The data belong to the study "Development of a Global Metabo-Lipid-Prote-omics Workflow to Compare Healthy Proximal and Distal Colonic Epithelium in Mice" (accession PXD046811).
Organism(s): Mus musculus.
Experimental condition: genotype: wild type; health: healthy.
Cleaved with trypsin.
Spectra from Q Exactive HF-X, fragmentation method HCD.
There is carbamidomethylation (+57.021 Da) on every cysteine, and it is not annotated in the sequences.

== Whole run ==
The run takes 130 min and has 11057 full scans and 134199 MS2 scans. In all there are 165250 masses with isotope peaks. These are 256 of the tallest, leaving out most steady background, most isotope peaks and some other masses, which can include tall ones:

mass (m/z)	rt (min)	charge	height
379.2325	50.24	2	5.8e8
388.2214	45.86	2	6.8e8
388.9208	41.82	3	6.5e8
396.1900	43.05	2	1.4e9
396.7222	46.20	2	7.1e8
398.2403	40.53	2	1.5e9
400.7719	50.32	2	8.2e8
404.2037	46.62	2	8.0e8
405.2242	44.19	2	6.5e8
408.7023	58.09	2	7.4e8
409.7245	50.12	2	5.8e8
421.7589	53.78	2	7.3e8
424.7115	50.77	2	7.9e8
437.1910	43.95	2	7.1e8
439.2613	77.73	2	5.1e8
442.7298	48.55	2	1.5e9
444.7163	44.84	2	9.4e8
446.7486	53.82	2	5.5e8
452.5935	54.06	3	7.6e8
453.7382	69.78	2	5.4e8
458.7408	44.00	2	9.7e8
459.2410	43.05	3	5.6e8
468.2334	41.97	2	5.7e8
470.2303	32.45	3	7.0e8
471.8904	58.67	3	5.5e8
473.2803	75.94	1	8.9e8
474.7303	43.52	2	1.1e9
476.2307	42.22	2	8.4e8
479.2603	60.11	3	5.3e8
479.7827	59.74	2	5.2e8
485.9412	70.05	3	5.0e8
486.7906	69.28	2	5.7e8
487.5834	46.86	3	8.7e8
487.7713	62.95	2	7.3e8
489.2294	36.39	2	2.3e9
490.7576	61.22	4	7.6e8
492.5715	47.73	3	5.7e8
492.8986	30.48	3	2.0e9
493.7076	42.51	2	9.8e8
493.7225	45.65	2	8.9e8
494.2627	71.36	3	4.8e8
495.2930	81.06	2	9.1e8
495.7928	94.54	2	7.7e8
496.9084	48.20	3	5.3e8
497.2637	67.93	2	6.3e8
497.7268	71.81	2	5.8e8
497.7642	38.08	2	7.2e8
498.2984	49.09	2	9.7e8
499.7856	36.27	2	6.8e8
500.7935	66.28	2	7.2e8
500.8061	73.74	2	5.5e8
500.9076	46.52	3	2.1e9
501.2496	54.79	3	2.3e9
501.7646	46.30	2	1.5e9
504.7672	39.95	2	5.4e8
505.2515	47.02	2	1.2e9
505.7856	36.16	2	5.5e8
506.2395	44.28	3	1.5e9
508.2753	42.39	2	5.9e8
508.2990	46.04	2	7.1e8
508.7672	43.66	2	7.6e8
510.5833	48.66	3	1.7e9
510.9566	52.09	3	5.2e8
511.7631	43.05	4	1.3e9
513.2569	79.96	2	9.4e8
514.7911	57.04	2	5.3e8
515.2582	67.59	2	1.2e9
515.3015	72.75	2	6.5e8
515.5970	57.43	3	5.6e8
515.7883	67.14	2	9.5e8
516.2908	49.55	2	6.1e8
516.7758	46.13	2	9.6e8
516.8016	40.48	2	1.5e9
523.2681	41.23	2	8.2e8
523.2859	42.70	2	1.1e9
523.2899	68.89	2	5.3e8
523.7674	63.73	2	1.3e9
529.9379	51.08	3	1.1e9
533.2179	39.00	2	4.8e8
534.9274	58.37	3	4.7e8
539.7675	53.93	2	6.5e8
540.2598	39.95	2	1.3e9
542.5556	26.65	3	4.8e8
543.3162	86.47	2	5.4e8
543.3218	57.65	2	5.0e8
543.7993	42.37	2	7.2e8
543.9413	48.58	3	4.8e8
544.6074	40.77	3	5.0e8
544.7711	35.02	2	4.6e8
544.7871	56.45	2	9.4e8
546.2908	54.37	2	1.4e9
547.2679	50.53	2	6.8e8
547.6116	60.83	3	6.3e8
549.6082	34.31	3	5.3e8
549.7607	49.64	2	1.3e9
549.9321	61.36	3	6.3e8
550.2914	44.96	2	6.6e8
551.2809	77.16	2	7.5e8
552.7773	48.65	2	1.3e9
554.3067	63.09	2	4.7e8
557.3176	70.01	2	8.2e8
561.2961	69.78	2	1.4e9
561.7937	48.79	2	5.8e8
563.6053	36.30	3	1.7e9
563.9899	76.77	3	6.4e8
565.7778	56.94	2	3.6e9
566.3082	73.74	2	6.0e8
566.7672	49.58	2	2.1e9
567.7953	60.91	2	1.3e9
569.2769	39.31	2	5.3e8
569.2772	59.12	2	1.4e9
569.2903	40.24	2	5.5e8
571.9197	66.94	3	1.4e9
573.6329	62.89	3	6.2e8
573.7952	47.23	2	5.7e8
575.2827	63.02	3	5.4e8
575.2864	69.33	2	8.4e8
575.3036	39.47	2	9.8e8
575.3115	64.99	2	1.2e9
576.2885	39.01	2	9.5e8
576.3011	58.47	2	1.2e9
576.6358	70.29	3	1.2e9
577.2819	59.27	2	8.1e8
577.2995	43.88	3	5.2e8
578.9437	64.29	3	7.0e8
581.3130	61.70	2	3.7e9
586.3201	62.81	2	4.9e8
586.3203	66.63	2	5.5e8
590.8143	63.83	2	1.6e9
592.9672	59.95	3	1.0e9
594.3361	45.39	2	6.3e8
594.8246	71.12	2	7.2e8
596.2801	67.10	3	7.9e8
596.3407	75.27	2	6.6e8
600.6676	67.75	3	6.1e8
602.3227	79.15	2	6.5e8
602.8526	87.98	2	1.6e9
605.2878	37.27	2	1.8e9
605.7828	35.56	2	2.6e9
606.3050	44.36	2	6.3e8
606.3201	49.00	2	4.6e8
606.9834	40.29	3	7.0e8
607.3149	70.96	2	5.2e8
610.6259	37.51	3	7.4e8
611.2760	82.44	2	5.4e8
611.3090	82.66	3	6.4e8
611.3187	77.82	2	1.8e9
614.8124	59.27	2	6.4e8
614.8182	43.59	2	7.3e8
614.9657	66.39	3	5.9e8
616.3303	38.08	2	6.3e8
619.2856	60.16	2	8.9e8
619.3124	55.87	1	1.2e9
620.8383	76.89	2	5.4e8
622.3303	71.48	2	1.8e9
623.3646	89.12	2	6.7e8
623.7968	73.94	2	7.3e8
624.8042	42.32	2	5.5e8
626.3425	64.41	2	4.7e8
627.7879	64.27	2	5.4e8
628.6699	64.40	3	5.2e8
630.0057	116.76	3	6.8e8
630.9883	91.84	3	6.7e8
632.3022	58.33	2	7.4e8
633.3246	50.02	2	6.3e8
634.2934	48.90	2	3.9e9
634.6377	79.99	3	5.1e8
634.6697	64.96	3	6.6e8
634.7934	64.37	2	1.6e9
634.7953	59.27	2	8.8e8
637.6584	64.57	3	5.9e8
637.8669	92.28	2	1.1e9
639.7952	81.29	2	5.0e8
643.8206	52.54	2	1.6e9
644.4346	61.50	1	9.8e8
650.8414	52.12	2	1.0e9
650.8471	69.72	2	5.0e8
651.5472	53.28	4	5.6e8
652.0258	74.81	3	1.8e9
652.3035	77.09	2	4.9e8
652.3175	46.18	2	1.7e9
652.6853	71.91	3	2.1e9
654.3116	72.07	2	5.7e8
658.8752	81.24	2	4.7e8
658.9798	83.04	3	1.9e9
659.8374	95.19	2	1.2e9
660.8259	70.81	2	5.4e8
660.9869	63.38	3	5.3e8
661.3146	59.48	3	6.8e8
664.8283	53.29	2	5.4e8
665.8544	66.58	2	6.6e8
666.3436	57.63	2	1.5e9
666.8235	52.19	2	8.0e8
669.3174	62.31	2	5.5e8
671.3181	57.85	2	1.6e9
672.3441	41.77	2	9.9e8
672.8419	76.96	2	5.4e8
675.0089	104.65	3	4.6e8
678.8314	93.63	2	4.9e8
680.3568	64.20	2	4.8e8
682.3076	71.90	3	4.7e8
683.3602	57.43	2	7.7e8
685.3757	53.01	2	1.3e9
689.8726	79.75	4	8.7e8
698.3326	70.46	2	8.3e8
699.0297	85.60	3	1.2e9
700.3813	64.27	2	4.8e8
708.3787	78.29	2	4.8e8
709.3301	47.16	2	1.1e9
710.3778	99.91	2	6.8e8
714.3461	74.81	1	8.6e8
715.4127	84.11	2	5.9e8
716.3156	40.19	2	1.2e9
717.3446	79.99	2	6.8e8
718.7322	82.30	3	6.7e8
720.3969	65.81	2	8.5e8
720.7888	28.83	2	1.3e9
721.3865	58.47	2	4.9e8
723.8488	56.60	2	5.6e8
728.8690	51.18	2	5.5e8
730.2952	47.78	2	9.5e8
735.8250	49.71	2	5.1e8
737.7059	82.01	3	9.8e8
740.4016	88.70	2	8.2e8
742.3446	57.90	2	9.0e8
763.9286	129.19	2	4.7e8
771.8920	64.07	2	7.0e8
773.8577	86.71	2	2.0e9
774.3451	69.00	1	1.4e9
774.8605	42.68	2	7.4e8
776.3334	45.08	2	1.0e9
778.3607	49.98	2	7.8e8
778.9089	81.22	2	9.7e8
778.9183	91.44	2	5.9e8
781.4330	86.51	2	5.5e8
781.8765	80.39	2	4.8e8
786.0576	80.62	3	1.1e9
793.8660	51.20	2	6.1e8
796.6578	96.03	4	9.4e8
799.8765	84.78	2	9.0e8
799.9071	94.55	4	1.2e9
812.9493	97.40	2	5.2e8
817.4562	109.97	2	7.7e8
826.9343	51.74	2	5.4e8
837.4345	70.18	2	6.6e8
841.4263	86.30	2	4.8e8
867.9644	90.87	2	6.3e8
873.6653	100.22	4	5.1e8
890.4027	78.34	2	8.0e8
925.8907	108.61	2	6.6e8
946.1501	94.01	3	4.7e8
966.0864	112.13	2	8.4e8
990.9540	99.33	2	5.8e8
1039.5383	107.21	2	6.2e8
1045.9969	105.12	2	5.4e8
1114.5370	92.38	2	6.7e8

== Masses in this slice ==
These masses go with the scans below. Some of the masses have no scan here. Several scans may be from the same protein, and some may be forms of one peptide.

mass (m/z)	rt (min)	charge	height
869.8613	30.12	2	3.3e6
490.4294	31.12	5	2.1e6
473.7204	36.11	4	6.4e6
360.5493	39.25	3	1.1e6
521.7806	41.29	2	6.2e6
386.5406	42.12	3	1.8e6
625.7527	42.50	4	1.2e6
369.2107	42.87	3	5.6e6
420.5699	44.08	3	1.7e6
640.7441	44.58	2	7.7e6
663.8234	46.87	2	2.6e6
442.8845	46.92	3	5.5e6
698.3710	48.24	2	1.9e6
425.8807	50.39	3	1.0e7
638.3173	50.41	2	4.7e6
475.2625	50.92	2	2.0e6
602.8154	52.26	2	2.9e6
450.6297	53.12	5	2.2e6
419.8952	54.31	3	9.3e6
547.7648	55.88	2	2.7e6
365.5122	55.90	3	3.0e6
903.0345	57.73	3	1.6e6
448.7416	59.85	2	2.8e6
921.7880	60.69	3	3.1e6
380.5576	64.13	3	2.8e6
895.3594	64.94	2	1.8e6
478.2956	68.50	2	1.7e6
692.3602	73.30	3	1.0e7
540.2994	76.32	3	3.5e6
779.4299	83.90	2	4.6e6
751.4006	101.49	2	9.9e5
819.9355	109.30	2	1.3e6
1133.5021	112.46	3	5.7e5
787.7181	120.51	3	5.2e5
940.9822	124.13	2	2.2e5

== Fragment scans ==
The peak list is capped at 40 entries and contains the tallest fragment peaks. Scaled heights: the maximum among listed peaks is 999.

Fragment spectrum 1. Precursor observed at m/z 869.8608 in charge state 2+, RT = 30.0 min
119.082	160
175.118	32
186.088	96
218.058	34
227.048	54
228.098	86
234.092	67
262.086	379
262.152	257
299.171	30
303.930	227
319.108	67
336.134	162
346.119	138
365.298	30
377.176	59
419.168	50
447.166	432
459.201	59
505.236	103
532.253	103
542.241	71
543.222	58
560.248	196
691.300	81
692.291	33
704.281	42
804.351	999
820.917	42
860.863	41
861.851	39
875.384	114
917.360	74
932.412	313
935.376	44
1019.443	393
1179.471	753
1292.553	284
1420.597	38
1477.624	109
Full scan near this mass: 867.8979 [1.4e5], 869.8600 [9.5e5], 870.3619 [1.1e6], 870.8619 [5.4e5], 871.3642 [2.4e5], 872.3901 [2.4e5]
Proposed sequence: TCGQICSGAP(+15.99)GEQDSR
Match confidence: 90%
From: EMILIN-1 (Emilin1, Q99K41)
Ion assignments: 804.351 (y7) | 1179.471 (y11) | 447.166 (b4) | 1019.443 (y10) | 262.086 (b2) | 932.412 (y9) | 1292.553 (y12) | 262.152 (y2) | 560.248 (b5) | 346.119 (CGQ internal) | 875.384 (y8) | 1477.624 (y14) | 532.253 (a5) | 505.236 (y4) | 186.088 (GQ internal) | 691.300 (y6) | 917.360 (b9-H2O) | 542.241 (b5-H2O) | 319.108 (b3) | 234.092 (a2) | 377.176 (y3) | 459.201 (CGQI internal) | 543.222 (b5-NH3) | 419.168 (a4) | 935.376 (b9) | 860.863 (precursor-H2O++) | 1420.597 (y13) | 218.058 (CG internal) | 175.118 (y1) | 299.171 (GQI internal)

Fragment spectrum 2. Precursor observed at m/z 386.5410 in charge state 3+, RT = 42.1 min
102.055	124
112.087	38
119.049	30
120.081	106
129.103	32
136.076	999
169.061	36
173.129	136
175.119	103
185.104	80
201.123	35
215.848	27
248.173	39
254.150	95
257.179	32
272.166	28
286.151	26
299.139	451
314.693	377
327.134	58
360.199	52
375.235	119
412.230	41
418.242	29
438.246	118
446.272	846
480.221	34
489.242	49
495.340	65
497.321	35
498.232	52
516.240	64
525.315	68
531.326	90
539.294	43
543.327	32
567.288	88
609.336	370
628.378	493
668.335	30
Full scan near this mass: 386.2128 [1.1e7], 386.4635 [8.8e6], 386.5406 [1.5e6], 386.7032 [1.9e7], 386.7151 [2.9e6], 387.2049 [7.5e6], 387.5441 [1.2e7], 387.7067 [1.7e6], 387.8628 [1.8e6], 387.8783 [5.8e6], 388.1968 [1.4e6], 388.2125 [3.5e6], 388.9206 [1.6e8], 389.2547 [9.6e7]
Proposed sequence: GHAVSYPASIR
Match confidence: 85%
From: Tenascin XB (Tnxb, A0A5F8MPH8)
Ion assignments: 136.076 (Y immonium) | 446.272 (y4) | 299.139 (b6-H2O++) | 173.129 (SI-CO internal) | 375.235 (y3) | 175.119 (y1) | 525.315 (y5-H2O) | 112.087 (R-NH3 immonium) | 201.123 (SI internal) | 543.327 (y5) | 272.166 (y5++)

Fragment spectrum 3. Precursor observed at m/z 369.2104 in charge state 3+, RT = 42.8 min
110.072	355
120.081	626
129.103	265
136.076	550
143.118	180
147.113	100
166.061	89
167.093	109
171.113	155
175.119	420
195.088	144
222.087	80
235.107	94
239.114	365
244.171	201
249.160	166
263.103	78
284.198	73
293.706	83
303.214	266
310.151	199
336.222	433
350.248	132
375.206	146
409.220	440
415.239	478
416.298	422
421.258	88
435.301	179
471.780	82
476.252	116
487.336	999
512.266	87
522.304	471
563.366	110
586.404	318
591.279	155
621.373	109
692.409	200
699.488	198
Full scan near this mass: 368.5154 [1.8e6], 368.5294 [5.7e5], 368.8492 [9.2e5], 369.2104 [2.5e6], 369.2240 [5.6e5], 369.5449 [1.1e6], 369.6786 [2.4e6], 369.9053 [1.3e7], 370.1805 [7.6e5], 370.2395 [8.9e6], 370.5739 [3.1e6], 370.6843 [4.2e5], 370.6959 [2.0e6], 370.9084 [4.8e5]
Proposed sequence: YIHEFLKR
Match confidence: 99%
From: Tenascin XB (Tnxb, A0A5F8MPH8)
Ion assignments: 120.081 (F immonium) | 136.076 (Y immonium) | 415.239 (y6++) | 416.298 (y3) | 175.119 (y1) | 110.072 (H immonium) | 303.214 (y2) | 692.409 (y5) | 249.160 (a2) | 563.366 (y4) | 471.780 (y7++)
Another precursor seems to contribute: THAVLVALKR/3 at m/z 369.90, with 239.114 (b2) | 310.151 (b3) | 409.220 (b4) | 487.336 (y4) | 522.304 (b5) | 586.404 (y5) | 621.373 (b6) | 699.488 (y6)

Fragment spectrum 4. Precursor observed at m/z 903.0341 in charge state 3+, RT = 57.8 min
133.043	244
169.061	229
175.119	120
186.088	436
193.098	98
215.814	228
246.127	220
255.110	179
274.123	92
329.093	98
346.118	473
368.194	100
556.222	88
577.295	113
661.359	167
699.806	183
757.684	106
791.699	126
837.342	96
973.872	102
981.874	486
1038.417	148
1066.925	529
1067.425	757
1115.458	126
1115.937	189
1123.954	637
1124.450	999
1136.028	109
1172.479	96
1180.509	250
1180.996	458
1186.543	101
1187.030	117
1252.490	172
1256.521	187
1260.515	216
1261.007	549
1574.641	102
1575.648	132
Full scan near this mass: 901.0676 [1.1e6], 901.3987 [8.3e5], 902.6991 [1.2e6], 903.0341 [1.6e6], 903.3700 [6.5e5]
Proposed sequence: GQCLNGLCECDEGYSGEDCGIRR via the M+2 peak
Match confidence: 65%
Other possibilities: GQCLN(+0.98)GLCECDEGYSGEDCGIRR via the M+1 peak (20%)
A deamidated peptide is hard to tell from a heavier isotope of the unmodified one.
From: Tenascin XB (Tnxb, A0A5F8MPH8)
Ion assignments (first sequence): 1124.450 (y19++ iso1) | 1067.425 (y18++ iso1) | 1123.954 (y19++) | 1261.007 (y21++ iso1) | 1066.925 (y18++) | 981.874 (y16++) | 346.118 (b3) | 186.088 (b2) | 1180.509 (y20++) | 133.043 (C(cam) immonium) | 169.061 (b2-NH3) | 246.127 (CL-CO internal) | 1260.515 (y21++) | 699.806 (y12++) | 661.359 (y5) | 1038.417 (y17++) | 175.119 (y1) | 329.093 (b3-NH3) | 837.342 (y14++) | 274.123 (CL internal) | 556.222 (b5-NH3)

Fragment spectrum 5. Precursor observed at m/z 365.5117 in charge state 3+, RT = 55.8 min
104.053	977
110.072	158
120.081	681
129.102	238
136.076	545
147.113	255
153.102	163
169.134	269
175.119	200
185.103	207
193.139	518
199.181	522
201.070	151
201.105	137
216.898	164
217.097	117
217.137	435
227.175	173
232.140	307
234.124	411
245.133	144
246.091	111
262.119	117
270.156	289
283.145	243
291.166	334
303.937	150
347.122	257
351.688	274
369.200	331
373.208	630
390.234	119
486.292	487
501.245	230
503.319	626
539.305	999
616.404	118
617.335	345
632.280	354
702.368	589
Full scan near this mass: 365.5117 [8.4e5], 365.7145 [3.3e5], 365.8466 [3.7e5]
Proposed sequence: MNFYGLHGR
Match confidence: 99%
From: Tenascin XB (Tnxb, A0A5F8MPH8)
Ion assignments: 539.305 (y5) | 104.053 (M immonium) | 120.081 (F immonium) | 702.368 (y6) | 136.076 (Y immonium) | 234.124 (NF-CO internal) | 369.200 (y3) | 232.140 (y2) | 270.156 (y5++) | 351.688 (y6++) | 185.103 (y3++) | 175.119 (y1) | 110.072 (H immonium) | 262.119 (NF internal) | 246.091 (b2)

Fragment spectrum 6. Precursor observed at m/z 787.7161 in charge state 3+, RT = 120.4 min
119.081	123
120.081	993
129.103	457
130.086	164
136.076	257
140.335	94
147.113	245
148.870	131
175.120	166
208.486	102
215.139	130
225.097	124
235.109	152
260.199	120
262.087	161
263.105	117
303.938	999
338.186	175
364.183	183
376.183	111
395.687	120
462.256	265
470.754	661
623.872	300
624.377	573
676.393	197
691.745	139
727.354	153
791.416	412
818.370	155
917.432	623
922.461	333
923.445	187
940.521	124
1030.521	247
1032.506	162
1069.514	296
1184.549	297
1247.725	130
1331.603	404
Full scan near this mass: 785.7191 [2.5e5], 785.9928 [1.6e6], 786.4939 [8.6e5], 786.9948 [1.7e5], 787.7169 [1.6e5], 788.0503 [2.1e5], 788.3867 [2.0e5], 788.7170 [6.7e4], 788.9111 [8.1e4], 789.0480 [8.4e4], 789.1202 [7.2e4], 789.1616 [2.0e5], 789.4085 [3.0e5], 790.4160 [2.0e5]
Proposed sequence: KLQQCCVIFDFMDTLSDLK
Match confidence: 99%
From: Serine/threonine-protein phosphatase 2A 56 kDa regulatory subunit epsilon isoform (Ppp2r5e, Q61151)
Ion assignments: 120.081 (F immonium) | 917.432 (b7) | 129.103 (y1-H2O) | 791.416 (y7) | 1331.603 (y11) | 922.461 (y8) | 1184.549 (y10) | 1069.514 (y9) | 462.256 (y4) | 1030.521 (b8) | 147.113 (y1) | 676.393 (y6) | 130.086 (y1-NH3) | 818.370 (b6) | 235.109 (FD-CO internal) | 215.139 (TL internal) | 260.199 (y2) | 263.105 (FD internal)

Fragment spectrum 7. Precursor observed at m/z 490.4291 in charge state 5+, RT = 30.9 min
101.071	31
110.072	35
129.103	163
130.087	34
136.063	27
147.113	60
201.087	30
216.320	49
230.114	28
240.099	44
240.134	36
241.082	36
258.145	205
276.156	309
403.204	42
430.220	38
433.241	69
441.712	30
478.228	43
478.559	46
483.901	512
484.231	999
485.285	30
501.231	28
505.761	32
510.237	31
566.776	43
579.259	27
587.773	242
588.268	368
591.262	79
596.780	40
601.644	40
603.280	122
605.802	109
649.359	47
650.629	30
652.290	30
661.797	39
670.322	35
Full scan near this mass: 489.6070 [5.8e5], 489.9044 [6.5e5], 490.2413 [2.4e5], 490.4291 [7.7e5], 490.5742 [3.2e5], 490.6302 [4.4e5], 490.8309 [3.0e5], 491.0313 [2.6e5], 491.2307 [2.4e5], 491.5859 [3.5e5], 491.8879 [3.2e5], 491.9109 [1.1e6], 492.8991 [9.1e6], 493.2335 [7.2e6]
Proposed sequence: no confident match

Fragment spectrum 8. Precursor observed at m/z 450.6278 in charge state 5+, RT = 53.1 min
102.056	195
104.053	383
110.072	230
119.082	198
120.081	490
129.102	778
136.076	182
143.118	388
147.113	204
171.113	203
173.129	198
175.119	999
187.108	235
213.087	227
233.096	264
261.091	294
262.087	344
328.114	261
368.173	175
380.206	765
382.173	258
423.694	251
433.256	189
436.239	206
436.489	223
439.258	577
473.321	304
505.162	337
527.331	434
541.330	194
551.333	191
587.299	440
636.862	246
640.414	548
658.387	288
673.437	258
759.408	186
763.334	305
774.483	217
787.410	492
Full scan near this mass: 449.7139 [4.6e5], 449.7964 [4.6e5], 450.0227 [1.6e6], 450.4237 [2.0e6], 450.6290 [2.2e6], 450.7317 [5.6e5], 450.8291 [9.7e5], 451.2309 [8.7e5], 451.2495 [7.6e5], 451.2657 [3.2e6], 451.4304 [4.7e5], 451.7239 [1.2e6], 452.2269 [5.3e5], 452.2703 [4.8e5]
Proposed sequence: VPGHEDQVTISGLEPDHKYK
Match confidence: 60%
From: Tenascin XB (Tnxb, A0A5F8MPH8), if the peptide is right
Ion assignments: 129.102 (y1-H2O) | 787.410 (y6) | 587.299 (y10++) | 763.334 (b7) | 382.173 (b7++) | 110.072 (H immonium) | 147.113 (y1) | 102.056 (E immonium) | 136.076 (Y immonium)

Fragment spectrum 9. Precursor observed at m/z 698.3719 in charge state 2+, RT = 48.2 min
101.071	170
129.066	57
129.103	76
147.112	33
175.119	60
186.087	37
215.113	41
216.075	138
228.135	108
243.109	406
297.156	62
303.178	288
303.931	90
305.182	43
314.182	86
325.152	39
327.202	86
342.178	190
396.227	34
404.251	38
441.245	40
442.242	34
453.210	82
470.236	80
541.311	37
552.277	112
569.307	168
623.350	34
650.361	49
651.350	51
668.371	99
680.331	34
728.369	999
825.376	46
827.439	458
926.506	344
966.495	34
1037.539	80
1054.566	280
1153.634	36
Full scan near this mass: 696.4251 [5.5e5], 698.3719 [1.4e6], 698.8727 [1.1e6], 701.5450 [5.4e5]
Proposed sequence: GGQVQVVPAAADQR
Match confidence: 99%
From: Tenascin XB (Tnxb, A0A5F8MPH8)
Ion assignments: 728.369 (y7) | 827.439 (y8) | 243.109 (b3) | 926.506 (y9) | 303.178 (y2) | 1054.566 (y10) | 342.178 (b4) | 101.071 (Q immonium) | 569.307 (b6) | 552.277 (b6-NH3) | 228.135 (QV internal) | 668.371 (b7) | 327.202 (VQV internal) | 314.182 (a4) | 453.210 (b5-NH3) | 470.236 (b5) | 1037.539 (y10-NH3) | 175.119 (y1) | 651.350 (b7-NH3) | 650.361 (b7-H2O) | 215.113 (a3) | 325.152 (b4-NH3) | 541.311 (a6) | 186.087 (GQ internal) | 1153.634 (y11) | 442.242 (a5)

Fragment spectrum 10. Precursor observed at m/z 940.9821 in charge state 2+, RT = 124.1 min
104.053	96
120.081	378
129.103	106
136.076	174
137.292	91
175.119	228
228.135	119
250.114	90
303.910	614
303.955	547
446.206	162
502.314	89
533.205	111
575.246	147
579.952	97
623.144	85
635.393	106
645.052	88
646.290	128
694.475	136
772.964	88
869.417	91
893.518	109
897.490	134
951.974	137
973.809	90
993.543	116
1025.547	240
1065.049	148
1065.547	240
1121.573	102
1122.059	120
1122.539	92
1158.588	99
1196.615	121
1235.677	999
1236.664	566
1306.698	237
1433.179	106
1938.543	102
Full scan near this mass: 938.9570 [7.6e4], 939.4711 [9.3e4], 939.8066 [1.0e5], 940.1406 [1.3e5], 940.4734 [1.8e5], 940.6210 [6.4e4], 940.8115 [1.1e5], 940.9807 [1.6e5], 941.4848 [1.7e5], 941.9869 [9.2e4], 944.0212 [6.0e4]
Proposed sequence: LNW(+31.99)EAPLGAFDSFLLR
Match confidence: 90%
From: Tenascin XB (Tnxb, A0A5F8MPH8)
Ion assignments: 1235.677 (y11) | 120.081 (F immonium) | 1025.547 (y9) | 1306.698 (y12) | 175.119 (y1) | 446.206 (b3) | 575.246 (b4) | 897.490 (y7) | 646.290 (b5) | 228.135 (b2) | 533.205 (NW(+31.99)EA internal) | 635.393 (y5)

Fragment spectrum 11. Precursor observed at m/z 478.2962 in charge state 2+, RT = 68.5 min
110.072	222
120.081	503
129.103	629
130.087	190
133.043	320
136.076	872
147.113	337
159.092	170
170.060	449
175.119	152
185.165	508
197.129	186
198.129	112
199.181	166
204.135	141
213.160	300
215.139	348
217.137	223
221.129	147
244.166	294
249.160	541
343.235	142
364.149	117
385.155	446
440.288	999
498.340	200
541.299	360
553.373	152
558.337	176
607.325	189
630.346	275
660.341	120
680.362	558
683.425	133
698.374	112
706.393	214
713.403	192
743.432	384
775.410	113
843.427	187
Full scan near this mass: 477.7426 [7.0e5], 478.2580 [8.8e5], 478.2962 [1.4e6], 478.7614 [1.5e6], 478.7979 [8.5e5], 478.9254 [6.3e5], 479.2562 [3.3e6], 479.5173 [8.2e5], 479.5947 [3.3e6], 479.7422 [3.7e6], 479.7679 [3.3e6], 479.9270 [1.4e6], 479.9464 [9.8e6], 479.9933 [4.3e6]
Proposed sequence: VLISGLEPK
Match confidence: 99%
From: Tenascin XB (Tnxb, A0A5F8MPH8)
Ion assignments: 129.103 (y1-H2O) | 185.165 (a2) | 743.432 (y7) | 147.113 (y1) | 213.160 (b2) | 244.166 (y2) | 630.346 (y6) | 130.087 (y1-NH3)
Another precursor seems to contribute: ELCLPPVK/2 at m/z 478.27, with 343.235 (y3) | 440.288 (y4) | 553.373 (y5) | 713.403 (y6)

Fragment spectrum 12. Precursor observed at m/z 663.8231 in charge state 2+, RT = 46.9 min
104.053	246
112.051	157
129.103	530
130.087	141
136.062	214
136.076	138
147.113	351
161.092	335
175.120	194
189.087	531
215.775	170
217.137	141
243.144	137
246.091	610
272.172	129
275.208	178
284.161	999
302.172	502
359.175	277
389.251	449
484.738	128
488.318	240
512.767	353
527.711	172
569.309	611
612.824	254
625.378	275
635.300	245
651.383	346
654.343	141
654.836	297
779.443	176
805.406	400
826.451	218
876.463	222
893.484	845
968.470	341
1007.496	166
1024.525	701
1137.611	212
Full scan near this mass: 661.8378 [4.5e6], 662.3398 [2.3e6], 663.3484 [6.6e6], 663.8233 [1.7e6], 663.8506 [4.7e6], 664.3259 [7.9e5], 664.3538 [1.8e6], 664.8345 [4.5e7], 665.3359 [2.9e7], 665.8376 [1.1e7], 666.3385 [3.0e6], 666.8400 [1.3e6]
Proposed sequence: MNLYGLHEGHR
Match confidence: 99%
From: Tenascin XB (Tnxb, A0A5F8MPH8)
Ion assignments: 246.091 (b2) | 805.406 (y7) | 968.470 (y8) | 359.175 (b3) | 104.053 (M immonium) | 635.300 (y5) | 175.120 (y1) | 136.076 (Y immonium) | 484.738 (y8++)
Another precursor seems to contribute: TSLMNQYVNKK/2 at m/z 663.35, with 147.113 (y1) | 189.087 (b2) | 275.208 (y2) | 302.172 (b3) | 389.251 (y3) | 488.318 (y4) | 651.383 (y5) | 779.443 (y6) | 893.484 (y7) | 1024.525 (y8) | 1137.611 (y9)

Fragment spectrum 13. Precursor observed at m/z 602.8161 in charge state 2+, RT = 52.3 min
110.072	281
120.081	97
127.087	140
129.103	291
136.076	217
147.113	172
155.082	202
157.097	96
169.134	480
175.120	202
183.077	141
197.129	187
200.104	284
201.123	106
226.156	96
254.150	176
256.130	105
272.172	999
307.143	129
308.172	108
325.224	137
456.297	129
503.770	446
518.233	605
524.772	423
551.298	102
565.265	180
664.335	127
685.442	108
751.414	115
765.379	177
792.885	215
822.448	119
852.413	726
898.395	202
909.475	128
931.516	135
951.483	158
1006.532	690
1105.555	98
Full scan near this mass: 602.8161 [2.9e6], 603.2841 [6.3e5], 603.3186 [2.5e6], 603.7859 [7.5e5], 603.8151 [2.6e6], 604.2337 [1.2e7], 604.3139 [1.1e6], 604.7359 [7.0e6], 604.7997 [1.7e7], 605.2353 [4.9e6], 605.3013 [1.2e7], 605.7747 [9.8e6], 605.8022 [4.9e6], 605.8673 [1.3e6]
Proposed sequence: VGPVSTVGMTEK
Match confidence: 99%
From: Tenascin XB (Tnxb, A0A5F8MPH8)
Ion assignments: 852.413 (y8) | 524.772 (y10++) | 129.103 (a2) | 565.265 (y5) | 765.379 (y7) | 254.150 (b3) | 147.113 (y1) | 951.483 (y9) | 664.335 (y6) | 1105.555 (y11) | 226.156 (a3) | 157.097 (b2)
Another precursor seems to contribute: AQPSASLGVGYR/2 at m/z 603.32, with 175.120 (y1) | 200.104 (b2) | 551.298 (y5) | 751.414 (y7) | 822.448 (y8) | 909.475 (y9) | 1006.532 (y10)

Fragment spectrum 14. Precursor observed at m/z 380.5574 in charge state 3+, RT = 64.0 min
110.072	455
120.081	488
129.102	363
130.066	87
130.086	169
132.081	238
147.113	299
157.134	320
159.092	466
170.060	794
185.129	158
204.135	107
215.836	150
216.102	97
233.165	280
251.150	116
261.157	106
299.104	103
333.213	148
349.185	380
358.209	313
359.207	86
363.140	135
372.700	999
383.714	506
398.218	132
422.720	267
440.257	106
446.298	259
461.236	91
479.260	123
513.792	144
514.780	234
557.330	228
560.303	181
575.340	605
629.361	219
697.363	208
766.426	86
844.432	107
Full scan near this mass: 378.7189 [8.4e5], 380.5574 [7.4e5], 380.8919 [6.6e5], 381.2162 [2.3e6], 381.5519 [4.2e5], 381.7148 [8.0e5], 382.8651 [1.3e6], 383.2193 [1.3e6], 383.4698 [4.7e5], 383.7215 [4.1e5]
Proposed sequence: LFLHGITPGGK
Match confidence: 99%
From: Tenascin XB (Tnxb, A0A5F8MPH8)
Ion assignments: 383.714 (y8++) | 120.081 (F immonium) | 110.072 (H immonium) | 129.102 (y1-H2O) | 358.209 (y4) | 147.113 (y1) | 233.165 (a2) | 629.361 (y7) | 130.086 (y1-NH3) | 513.792 (y10++) | 398.218 (FLH internal) | 204.135 (y2) | 261.157 (b2) | 440.257 (b8++) | 766.426 (y8)
Another precursor seems to contribute: LALFHVEQGK/3 at m/z 381.22, with 185.129 (b2) | 461.236 (y4) | 560.303 (y5) | 697.363 (y6) | 844.432 (y7)

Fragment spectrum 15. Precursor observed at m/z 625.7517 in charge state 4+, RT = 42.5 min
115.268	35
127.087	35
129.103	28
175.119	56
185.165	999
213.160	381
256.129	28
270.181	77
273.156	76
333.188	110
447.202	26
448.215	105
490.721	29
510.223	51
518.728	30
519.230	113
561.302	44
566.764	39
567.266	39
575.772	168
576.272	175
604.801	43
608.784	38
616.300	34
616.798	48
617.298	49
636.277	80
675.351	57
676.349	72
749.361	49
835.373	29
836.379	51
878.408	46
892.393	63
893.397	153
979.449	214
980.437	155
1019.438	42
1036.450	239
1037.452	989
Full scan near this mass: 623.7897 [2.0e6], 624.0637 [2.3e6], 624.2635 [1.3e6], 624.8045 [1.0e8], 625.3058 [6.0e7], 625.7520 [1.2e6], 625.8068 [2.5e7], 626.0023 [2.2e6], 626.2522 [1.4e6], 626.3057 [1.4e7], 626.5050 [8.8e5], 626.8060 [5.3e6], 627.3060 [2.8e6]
Proposed sequence: GRCEDGVCVCHAGYSGEDCGVR
Match confidence: 60%
From: Tenascin XB (Tnxb, A0A5F8MPH8), if the peptide is right
Ion assignments: 175.119 (y1)
Another precursor seems to contribute: VIGSGCNLDSAR/2 at m/z 624.81, with 213.160 (b2) | 270.181 (b3) | 333.188 (y3) | 448.215 (y4) | 561.302 (y5) | 835.373 (y7) | 892.393 (y8) | 1036.450 (y10)

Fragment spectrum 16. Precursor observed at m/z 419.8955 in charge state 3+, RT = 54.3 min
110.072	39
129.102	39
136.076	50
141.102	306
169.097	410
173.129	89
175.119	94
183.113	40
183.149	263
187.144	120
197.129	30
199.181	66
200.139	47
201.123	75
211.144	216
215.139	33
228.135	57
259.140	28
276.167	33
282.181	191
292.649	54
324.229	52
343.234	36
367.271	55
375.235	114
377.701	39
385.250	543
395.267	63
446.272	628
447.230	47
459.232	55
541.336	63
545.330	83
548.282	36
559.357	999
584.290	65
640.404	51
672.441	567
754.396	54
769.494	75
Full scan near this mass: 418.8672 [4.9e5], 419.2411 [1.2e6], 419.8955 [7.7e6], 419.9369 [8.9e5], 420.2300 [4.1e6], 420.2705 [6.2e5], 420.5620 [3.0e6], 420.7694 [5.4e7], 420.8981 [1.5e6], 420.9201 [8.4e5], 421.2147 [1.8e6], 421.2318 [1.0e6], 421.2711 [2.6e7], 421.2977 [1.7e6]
Proposed sequence: LNLYGIHSGQR
Match confidence: 90%
From: Tenascin XB (Tnxb, A0A5F8MPH8)
Ion assignments: 175.119 (y1) | 584.290 (y5) | 228.135 (b2) | 459.232 (y8++) | 292.649 (y5++) | 754.396 (y7) | 136.076 (Y immonium) | 447.230 (y4) | 200.139 (a2) | 377.701 (y7++) | 110.072 (H immonium)
Another precursor seems to contribute: APIIAVTR/2 at m/z 420.77, with 169.097 (b2) | 276.167 (y2) | 282.181 (b3) | 375.235 (y3) | 395.267 (b4) | 446.272 (y4) | 559.357 (y5) | 672.441 (y6) | 769.494 (y7)

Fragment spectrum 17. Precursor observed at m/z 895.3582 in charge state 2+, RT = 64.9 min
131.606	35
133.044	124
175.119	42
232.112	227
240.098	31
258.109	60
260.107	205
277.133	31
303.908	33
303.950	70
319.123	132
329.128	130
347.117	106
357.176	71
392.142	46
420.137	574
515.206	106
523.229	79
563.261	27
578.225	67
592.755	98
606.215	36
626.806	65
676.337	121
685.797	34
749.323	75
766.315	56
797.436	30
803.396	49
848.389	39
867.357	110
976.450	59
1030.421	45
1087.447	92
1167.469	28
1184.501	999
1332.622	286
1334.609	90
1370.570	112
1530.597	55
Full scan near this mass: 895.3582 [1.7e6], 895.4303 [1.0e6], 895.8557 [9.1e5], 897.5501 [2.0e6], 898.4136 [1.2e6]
Proposed sequence: CVCWPGYTGADCSTR
Match confidence: 99%
From: Tenascin XB (Tnxb, A0A5F8MPH8)
Ion assignments: 1184.501 (y11) | 420.137 (b3) | 232.112 (a2) | 260.107 (b2) | 319.123 (CW-CO internal) | 133.044 (a1) | 1370.570 (y12) | 867.357 (y8) | 347.117 (CW internal) | 592.755 (y11++) | 1087.447 (y10) | 523.229 (y4) | 578.225 (a4) | 766.315 (y7) | 1530.597 (y13) | 392.142 (a3) | 1030.421 (y9) | 175.119 (y1) | 606.215 (b4) | 685.797 (y12++) | 1167.469 (y11-NH3)

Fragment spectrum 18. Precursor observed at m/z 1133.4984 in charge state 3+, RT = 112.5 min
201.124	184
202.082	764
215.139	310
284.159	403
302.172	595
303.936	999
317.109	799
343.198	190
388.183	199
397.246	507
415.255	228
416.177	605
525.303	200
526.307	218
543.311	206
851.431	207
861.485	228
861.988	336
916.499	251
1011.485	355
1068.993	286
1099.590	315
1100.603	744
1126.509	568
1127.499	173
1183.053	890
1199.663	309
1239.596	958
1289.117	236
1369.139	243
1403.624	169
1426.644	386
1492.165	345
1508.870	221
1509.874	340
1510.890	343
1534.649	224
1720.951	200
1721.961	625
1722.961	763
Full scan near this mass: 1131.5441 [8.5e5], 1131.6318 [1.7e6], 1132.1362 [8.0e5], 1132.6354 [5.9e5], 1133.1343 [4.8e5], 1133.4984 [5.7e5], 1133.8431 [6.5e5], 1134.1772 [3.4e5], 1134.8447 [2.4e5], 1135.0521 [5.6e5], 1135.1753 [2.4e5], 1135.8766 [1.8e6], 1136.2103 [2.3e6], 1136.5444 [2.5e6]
Proposed sequence: NSDVMDCVILDDGGFLLMANHDDYTNQIGR
Match confidence: 90%
From: Voltage-dependent calcium channel subunit alpha-2/delta-1 (Cacna2d1, O08532)
Ion assignments: 1239.596 (y22++) | 1183.053 (y21++) | 317.109 (b3) | 202.082 (b2) | 416.177 (b4) | 1126.509 (y20++) | 1426.644 (y25++) | 1011.485 (y18++) | 1492.165 (y26++) | 1068.993 (y19++) | 1369.139 (y24++) | 1289.117 (y23++) | 1534.649 (y13) | 851.431 (y7) | 388.183 (a4) | 1127.499 (precursor-H2O+++) | 1403.624 (y12)

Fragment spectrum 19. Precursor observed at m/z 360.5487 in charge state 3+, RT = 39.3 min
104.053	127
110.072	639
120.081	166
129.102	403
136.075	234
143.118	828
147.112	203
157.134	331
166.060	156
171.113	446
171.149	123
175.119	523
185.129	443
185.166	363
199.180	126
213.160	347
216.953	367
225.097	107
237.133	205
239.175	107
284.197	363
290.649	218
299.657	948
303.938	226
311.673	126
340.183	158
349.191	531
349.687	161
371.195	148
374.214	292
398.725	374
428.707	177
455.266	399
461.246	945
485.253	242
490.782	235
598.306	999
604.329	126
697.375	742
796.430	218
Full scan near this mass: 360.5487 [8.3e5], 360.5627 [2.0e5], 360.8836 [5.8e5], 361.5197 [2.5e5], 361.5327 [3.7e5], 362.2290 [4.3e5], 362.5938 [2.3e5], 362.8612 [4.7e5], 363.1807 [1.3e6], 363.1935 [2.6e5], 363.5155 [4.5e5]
Proposed sequence: VALVVHSGAAR
Match confidence: 99%
From: Syntaxin-4 (Stx4, P70452)
Ion assignments: 598.306 (y6) | 299.657 (y6++) | 461.246 (y5) | 143.118 (a2) | 697.375 (y7) | 110.072 (H immonium) | 349.191 (y7++) | 175.119 (y1) | 171.113 (b2) | 185.129 (AL internal) | 455.266 (y9++) | 398.725 (y8++) | 185.166 (LV-CO internal) | 284.197 (b3) | 213.160 (LV internal) | 157.134 (AL-CO internal) | 374.214 (y4) | 490.782 (y10++) | 290.649 (y6-H2O++) | 237.133 (VH internal) | 340.183 (y7-H2O++) | 225.097 (HS internal)

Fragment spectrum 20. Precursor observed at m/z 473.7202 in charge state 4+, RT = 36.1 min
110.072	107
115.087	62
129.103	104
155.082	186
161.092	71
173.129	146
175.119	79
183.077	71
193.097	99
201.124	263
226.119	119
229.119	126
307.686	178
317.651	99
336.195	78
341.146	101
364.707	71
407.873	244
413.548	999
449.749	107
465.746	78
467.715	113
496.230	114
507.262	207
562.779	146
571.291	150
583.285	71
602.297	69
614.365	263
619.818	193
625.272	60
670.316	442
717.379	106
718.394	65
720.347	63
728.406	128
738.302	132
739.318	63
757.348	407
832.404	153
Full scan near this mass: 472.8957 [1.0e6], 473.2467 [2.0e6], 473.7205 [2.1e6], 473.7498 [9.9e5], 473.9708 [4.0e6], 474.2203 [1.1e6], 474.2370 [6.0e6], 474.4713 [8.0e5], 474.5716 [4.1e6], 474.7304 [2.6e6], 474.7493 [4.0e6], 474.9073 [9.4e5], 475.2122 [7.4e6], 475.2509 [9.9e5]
Proposed sequence: TSIRDPCAGPVCDCKR
Match confidence: 90%
From: Voltage-dependent calcium channel subunit alpha-2/delta-1 (Cacna2d1, O08532)
Ion assignments: 738.302 (y5) | 496.230 (y8++) | 467.715 (y7++) | 175.119 (y1) | 161.092 (a2)

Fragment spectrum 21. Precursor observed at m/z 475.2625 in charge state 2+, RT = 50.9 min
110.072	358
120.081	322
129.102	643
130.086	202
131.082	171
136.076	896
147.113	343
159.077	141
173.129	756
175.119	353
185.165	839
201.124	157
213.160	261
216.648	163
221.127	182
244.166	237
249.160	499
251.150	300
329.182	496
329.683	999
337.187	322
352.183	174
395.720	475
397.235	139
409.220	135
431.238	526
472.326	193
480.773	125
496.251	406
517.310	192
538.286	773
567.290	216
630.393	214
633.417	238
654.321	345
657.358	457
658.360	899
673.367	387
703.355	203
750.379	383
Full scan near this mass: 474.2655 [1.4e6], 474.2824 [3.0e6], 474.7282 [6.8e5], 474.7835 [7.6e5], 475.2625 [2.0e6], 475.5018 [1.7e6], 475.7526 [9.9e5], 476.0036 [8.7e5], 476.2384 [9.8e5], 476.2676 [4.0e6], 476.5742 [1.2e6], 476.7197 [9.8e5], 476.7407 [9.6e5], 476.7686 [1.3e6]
Proposed sequence: YIHEFLK
Match confidence: 90%
From: Tenascin XB (Tnxb, A0A5F8MPH8)
Ion assignments: 136.076 (Y immonium) | 129.102 (y1-H2O) | 249.160 (a2) | 673.367 (y5) | 110.072 (H immonium) | 147.113 (y1) | 120.081 (F immonium) | 337.187 (y5++) | 130.086 (y1-NH3)
Another precursor seems to contribute: RPLHSAQAVDVASASSFR/4 at m/z 475.50, with 175.119 (y1) | 409.220 (y3) | 496.251 (y4) | 567.290 (y5) | 654.321 (y6)

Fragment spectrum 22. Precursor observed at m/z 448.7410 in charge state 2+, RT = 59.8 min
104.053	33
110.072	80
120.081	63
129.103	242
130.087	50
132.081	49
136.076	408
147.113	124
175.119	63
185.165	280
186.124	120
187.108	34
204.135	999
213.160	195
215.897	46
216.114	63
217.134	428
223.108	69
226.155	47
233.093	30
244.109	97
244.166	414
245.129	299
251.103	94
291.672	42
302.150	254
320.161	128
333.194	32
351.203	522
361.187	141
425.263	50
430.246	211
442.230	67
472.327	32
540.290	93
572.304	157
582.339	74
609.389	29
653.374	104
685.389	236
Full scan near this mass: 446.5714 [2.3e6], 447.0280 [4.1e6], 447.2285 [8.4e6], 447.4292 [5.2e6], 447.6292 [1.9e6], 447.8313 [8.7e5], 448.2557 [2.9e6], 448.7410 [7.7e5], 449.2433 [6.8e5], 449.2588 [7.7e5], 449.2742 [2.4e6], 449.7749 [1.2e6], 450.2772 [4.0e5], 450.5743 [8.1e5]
Proposed sequence: GWIDLHR
Match confidence: 90%
From: Core-binding factor subunit beta (Cbfb, Q08024)
Ion assignments: 653.374 (y5) | 244.109 (b2) | 540.290 (y4) | 110.072 (H immonium) | 216.114 (a2) | 175.119 (y1) | 425.263 (y3)

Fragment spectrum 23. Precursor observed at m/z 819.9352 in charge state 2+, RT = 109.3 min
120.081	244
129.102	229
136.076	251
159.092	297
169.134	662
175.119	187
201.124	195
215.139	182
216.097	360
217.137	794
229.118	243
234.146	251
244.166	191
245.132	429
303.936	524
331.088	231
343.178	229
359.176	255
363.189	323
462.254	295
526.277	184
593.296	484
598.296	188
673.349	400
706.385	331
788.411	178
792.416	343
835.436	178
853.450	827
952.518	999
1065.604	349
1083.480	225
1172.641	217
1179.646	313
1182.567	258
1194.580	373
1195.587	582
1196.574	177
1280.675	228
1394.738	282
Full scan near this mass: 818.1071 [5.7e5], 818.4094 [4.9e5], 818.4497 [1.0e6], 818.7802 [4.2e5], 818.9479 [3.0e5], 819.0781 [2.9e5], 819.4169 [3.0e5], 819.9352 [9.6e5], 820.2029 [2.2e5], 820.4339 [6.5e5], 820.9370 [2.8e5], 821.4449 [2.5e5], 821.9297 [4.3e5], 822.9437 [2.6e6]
Proposed sequence: LMNTNLVFIMVESK
Match confidence: 99%
From: Voltage-dependent calcium channel subunit alpha-2/delta-1 (Cacna2d1, O08532)
Ion assignments: 952.518 (y8) | 853.450 (y7) | 217.137 (a2) | 593.296 (y5) | 245.132 (b2) | 216.097 (NT internal) | 1065.604 (y9) | 706.385 (y6) | 363.189 (y3) | 1179.646 (y10) | 462.254 (y4) | 1394.738 (y12) | 359.176 (b3) | 234.146 (y2) | 120.081 (F immonium) | 229.118 (VE internal) | 129.102 (y1-H2O) | 201.124 (VE-CO internal) | 835.436 (y7-H2O)

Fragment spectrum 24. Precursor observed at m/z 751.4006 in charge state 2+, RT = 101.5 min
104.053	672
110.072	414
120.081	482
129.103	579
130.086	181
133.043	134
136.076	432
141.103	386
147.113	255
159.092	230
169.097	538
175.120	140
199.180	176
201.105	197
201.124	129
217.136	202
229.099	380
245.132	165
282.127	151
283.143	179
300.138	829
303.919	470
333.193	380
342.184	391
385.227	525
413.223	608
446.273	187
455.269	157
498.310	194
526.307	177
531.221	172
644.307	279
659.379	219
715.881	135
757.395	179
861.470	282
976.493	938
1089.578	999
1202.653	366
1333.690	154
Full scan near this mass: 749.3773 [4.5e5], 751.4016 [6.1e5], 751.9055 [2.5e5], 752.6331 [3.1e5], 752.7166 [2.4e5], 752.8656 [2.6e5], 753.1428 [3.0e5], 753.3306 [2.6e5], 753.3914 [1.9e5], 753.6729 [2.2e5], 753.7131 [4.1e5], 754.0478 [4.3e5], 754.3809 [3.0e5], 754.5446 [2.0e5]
Proposed sequence: APMILN(+0.98)GVCVIWK
Match confidence: 99%
From: Core-binding factor subunit beta (Cbfb, Q08024)
Ion assignments: 1089.578 (y9) | 976.493 (y8) | 300.138 (b3) | 104.053 (M immonium) | 413.223 (b4) | 129.103 (y1-H2O) | 169.097 (b2) | 385.227 (a4) | 342.184 (PMI internal) | 141.103 (a2) | 229.099 (PM internal) | 333.193 (y2) | 1202.653 (y10) | 861.470 (y7) | 147.113 (y1) | 159.092 (W immonium) | 217.136 (MI-CO internal) | 201.105 (PM-CO internal) | 498.310 (a5) | 446.273 (y3) | 130.086 (y1-NH3) | 526.307 (b5) | 245.132 (MI internal) | 455.269 (PMIL internal) | 1333.690 (y11) | 282.127 (b3-H2O) | 715.881 (y12++) | 133.043 (C(cam) immonium)

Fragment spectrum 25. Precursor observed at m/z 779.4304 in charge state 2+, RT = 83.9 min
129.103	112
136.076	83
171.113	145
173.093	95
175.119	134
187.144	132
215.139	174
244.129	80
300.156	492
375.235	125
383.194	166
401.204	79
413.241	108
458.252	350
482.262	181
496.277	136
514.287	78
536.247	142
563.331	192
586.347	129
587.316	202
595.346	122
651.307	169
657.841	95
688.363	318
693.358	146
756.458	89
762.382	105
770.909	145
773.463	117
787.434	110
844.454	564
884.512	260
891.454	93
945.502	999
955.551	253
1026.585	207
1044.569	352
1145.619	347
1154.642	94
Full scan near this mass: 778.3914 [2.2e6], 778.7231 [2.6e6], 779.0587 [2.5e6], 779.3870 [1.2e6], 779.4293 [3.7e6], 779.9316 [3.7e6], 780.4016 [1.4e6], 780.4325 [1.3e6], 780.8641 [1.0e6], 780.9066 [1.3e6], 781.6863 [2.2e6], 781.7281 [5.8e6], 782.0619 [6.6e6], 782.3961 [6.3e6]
Proposed sequence: LGELTVTGVTPDSLR
Match confidence: 99%
From: Tenascin XB (Tnxb, A0A5F8MPH8)
Ion assignments: 945.502 (y9) | 844.454 (y8) | 300.156 (b3) | 1044.569 (y10) | 1145.619 (y11) | 688.363 (y6) | 587.316 (y5) | 215.139 (LT internal) | 171.113 (b2) | 770.909 (precursor-NH3++) | 496.277 (b5-H2O) | 175.119 (y1) | 187.144 (LT-CO internal) | 375.235 (y3) | 595.346 (b6-H2O) | 787.434 (y7) | 413.241 (b4) | 401.204 (GELT internal) | 514.287 (b5)

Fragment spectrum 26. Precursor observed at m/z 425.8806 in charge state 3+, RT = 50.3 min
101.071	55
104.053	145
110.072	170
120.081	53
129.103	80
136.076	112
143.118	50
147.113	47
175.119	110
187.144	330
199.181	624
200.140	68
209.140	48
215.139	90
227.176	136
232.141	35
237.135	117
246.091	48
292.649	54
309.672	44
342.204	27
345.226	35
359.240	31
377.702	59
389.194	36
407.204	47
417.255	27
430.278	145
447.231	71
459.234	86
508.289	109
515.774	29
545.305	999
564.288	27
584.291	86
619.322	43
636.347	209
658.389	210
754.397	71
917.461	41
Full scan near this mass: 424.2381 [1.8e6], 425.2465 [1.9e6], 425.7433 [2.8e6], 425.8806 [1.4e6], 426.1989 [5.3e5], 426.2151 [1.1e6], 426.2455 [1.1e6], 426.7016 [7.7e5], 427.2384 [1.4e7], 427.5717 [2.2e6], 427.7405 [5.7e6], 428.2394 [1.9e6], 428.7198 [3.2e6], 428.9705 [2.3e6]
Proposed sequence: MNLYGIHSGQR
Match confidence: 99%
From: Tenascin XB (Tnxb, A0A5F8MPH8)
Ion assignments: 110.072 (H immonium) | 104.053 (M immonium) | 136.076 (Y immonium) | 175.119 (y1) | 584.291 (y5) | 459.234 (y8++) | 447.231 (y4) | 754.397 (y7) | 377.702 (y7++) | 101.071 (Q immonium) | 292.649 (y5++) | 246.091 (b2) | 917.461 (y8) | 515.774 (y9++) | 564.288 (y10-NH3++)

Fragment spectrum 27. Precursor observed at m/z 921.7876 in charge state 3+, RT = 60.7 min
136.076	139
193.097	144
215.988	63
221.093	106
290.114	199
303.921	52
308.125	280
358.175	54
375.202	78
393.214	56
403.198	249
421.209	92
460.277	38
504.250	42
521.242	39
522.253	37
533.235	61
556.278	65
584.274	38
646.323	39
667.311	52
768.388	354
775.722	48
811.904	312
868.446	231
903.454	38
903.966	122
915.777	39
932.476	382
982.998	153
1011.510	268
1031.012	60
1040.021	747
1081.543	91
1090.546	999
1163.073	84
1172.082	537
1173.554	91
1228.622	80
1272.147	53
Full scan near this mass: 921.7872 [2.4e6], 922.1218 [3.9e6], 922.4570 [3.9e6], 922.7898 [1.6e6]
Proposed sequence: GYSLYTGGTGALSP(+15.99)GGPQAQNSPRPASR
Match confidence: 25%
From: EMILIN-1 (Emilin1, Q99K41), if the peptide is right
Ion assignments: 1090.546 (y23++) | 1040.021 (y22++) | 1172.082 (y24++) | 932.476 (y19++) | 768.388 (y15++) | 811.904 (y16++) | 308.125 (b3) | 1011.510 (y21++) | 403.198 (b4-H2O) | 868.446 (y17++) | 290.114 (b3-H2O) | 982.998 (y20++) | 193.097 (a2) | 136.076 (Y immonium) | 903.966 (y18++) | 221.093 (b2) | 421.209 (b4) | 1081.543 (y23-H2O++) | 1163.073 (y24-H2O++) | 1228.622 (y25++) | 556.278 (a5) | 1031.012 (y22-H2O++) | 393.214 (a4) | 1272.147 (y26++) | 667.311 (b6-H2O) | 915.777 (precursor-H2O+++) | 584.274 (b5)

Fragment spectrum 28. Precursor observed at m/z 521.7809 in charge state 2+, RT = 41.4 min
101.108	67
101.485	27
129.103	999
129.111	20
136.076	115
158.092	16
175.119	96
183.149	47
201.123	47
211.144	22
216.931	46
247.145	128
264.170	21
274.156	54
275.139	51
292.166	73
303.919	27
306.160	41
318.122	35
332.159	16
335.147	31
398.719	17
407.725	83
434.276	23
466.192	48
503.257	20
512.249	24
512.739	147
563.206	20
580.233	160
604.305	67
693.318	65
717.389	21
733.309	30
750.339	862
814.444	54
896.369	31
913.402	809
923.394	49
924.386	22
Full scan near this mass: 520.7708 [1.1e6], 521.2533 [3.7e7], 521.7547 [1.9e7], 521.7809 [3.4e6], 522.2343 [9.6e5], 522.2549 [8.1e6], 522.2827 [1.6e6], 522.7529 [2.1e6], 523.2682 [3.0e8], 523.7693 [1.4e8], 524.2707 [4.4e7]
Proposed sequence: EVPLTAEQR
Match confidence: 90%
From: Tenascin XB (Tnxb, A0A5F8MPH8)
Ion assignments: 175.119 (y1) | 407.725 (y7++) | 604.305 (y5) | 814.444 (y7) | 201.123 (a2) | 717.389 (y6) | 503.257 (y4) | 398.719 (y7-H2O++) | 158.092 (y1-NH3)
Another precursor seems to contribute: KYGLNMCR/2 at m/z 521.25, with 292.166 (b2) | 335.147 (y2) | 466.192 (y3) | 580.233 (y4) | 693.318 (y5) | 750.339 (y6) | 913.402 (y7)

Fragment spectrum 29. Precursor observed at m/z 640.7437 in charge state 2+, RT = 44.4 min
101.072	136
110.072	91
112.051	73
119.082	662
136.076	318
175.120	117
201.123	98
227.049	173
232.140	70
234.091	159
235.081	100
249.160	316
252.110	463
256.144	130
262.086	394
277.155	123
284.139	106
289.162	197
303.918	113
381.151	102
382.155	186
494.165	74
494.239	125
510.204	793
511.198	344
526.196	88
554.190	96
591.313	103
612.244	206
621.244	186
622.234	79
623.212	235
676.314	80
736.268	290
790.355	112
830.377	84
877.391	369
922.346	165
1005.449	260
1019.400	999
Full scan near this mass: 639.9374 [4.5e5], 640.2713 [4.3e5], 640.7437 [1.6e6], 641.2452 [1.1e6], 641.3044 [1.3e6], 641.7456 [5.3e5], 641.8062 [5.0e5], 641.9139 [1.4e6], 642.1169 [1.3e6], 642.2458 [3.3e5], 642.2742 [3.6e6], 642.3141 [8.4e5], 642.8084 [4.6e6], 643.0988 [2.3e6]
Proposed sequence: TCPWDCGDGGR
Match confidence: 99%
From: Tenascin XB (Tnxb, A0A5F8MPH8)
Ion assignments: 1019.400 (y9) | 510.204 (y9++) | 262.086 (b2) | 736.268 (y7) | 289.162 (y3) | 621.244 (y6) | 922.346 (y8) | 234.091 (a2) | 175.120 (y1) | 232.140 (y2)

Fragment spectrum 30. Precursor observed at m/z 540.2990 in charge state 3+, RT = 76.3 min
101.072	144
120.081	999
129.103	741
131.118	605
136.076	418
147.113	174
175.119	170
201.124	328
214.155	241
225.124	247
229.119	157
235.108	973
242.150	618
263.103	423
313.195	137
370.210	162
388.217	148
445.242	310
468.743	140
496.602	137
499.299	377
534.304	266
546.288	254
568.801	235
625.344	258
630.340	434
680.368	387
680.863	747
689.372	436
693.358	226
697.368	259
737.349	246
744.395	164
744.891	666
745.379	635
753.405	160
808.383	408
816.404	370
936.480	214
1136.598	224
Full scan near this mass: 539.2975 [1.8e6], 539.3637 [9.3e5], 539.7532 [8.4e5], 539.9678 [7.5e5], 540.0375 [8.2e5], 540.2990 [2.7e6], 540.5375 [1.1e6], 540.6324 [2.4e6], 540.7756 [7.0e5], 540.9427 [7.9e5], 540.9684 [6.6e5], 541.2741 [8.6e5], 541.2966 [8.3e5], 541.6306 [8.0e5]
Proposed sequence: LQQLSLKDFTGPSGK
Match confidence: 99%
From: EMILIN-1 (Emilin1, Q99K41)
Ion assignments: 120.081 (F immonium) | 235.108 (DF-CO internal) | 680.863 (y13-NH3++) | 129.103 (y1-H2O) | 744.891 (y14-NH3++) | 242.150 (b2) | 689.372 (y13++) | 263.103 (DF internal) | 808.383 (y8) | 680.368 (y13-H2O++) | 201.124 (LS internal) | 445.242 (y5) | 625.344 (y12++) | 546.288 (y6) | 225.124 (b2-NH3) | 214.155 (a2) | 568.801 (y11++) | 693.358 (y7) | 1136.598 (y11) | 936.480 (y9) | 147.113 (y1) | 744.395 (y14-H2O++) | 370.210 (b3) | 753.405 (y14++) | 388.217 (y4) | 101.072 (Q immonium) | 468.743 (y9++)

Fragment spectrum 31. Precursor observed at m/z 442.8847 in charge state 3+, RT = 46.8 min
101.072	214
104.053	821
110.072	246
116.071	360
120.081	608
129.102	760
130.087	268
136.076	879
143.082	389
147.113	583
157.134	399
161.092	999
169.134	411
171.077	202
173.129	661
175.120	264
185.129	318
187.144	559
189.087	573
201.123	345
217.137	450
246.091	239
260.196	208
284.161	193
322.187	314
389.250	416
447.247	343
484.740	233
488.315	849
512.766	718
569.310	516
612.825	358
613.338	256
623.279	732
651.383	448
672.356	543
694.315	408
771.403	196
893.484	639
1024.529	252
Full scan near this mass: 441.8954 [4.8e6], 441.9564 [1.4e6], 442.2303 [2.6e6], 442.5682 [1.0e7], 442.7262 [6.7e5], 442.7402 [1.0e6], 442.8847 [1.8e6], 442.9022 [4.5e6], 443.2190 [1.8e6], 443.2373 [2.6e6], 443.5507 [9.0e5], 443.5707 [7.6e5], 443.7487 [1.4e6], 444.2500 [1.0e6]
The same neutral mass as scan 12, at another charge and at about the same time. Shared peaks include scan 12's b2, y1 and y8++.
Proposed sequence: MNLYGLHEGHR
Match confidence: 90%
From: Tenascin XB (Tnxb, A0A5F8MPH8)
Ion assignments: 136.076 (Y immonium) | 104.053 (M immonium) | 175.120 (y1) | 110.072 (H immonium) | 246.091 (b2) | 484.740 (y8++)
Another precursor seems to contribute: TSLMNQYVNKK/3 at m/z 442.57, with 147.113 (y1) | 189.087 (b2) | 389.250 (y3) | 651.383 (y5) | 893.484 (y7) | 1024.529 (y8)

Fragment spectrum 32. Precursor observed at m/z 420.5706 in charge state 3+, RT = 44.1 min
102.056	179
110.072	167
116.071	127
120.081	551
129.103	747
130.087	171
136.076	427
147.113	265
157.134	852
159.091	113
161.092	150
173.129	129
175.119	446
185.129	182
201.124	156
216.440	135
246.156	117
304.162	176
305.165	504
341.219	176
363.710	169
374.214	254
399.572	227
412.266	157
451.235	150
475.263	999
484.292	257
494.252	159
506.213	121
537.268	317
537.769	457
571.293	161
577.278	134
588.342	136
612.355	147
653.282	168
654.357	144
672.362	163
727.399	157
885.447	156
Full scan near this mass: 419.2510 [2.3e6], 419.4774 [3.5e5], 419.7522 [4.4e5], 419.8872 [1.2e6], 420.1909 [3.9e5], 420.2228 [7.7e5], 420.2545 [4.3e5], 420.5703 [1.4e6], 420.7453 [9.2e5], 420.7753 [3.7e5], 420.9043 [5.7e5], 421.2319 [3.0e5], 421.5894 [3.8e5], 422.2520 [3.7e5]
Proposed sequence: AKLEETITQAR
Match confidence: 98%
From: Voltage-dependent calcium channel subunit alpha-2/delta-1 (Cacna2d1, O08532)
Ion assignments: 475.263 (y4) | 175.119 (y1) | 374.214 (y3) | 102.056 (E immonium) | 672.362 (b6) | 588.342 (y5) | 246.156 (y2)

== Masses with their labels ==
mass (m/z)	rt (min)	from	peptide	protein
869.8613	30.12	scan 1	TCGQICSGAP(+15.99)GEQDSR	Emilin1
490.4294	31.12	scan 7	unlabelled	-
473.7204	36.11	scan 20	TSIRDPCAGPVCDCKR	Cacna2d1
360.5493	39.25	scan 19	VALVVHSGAAR	Stx4
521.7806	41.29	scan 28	EVPLTAEQR	Tnxb
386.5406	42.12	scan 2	GHAVSYPASIR	Tnxb
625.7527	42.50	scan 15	GRCEDGVCVCHAGYSGEDCGVR (uncertain)	Tnxb, if the peptide is right
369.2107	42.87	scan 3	YIHEFLKR	Tnxb
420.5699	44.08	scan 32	AKLEETITQAR	Cacna2d1
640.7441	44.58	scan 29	TCPWDCGDGGR	Tnxb
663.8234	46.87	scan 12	MNLYGLHEGHR	Tnxb
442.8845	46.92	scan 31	MNLYGLHEGHR	Tnxb
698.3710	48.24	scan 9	GGQVQVVPAAADQR	Tnxb
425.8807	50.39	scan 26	MNLYGIHSGQR	Tnxb
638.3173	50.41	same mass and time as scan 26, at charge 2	MNLYGIHSGQR	Tnxb
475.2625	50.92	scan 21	YIHEFLK	Tnxb
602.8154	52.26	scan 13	VGPVSTVGMTEK	Tnxb
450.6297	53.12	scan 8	VPGHEDQVTISGLEPDHKYK (uncertain)	Tnxb, if the peptide is right
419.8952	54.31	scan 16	LNLYGIHSGQR	Tnxb
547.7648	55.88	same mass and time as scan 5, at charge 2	MNFYGLHGR	Tnxb
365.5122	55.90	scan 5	MNFYGLHGR	Tnxb
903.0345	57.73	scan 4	GQCLNGLCECDEGYSGEDCGIRR via the M+2 peak (uncertain)	Tnxb
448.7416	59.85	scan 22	GWIDLHR	Cbfb
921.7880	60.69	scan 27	GYSLYTGGTGALSP(+15.99)GGPQAQNSPRPASR (only a guess)	Emilin1, if the peptide is right
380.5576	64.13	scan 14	LFLHGITPGGK	Tnxb
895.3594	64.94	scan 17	CVCWPGYTGADCSTR	Tnxb
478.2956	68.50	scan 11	VLISGLEPK	Tnxb
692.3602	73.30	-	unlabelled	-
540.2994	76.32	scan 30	LQQLSLKDFTGPSGK	Emilin1
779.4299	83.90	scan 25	LGELTVTGVTPDSLR	Tnxb
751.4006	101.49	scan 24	APMILN(+0.98)GVCVIWK	Cbfb
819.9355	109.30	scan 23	LMNTNLVFIMVESK	Cacna2d1
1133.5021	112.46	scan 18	NSDVMDCVILDDGGFLLMANHDDYTNQIGR	Cacna2d1
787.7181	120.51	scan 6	KLQQCCVIFDFMDTLSDLK	Ppp2r5e
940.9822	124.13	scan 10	LNW(+31.99)EAPLGAFDSFLLR	Tnxb

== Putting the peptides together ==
- Scans 1 and 30: 2 peptides of EMILIN-1 (Emilin1, Q99K41). These scans cover residues 478-493 and 805-819 of its 1017 residues. Scan 27 may belong here too.
- Scans 2, 3, 4, 5, 9, 10, 11, 12, 13, 14, 16, 17, 21, 25, 26, 28, 29 and 31: 17 peptides of Tenascin XB (Tnxb, A0A5F8MPH8). These scans cover residues 328-338, 406-420, 554-576, 900-910, 1007-1014, 1257-1267, 1487-1501, 1661-1671, 1769-1779, 1843-1851, 1866-1874, 2375-2385, 3144-3155, 3509-3522, 3721-3729 and 3785-3800 of its 4356 residues. Scans 8 and 15 may belong here too.
- Scans 18, 20, 23 and 32: 4 peptides of Voltage-dependent calcium channel subunit alpha-2/delta-1 (Cacna2d1, O08532). These scans cover residues 633-643, 828-873 and 1008-1021 of its 1103 residues.
- Scans 22 and 24: 2 peptides of Core-binding factor subunit beta (Cbfb, Q08024). These scans cover residues 99-118 of its 187 residues.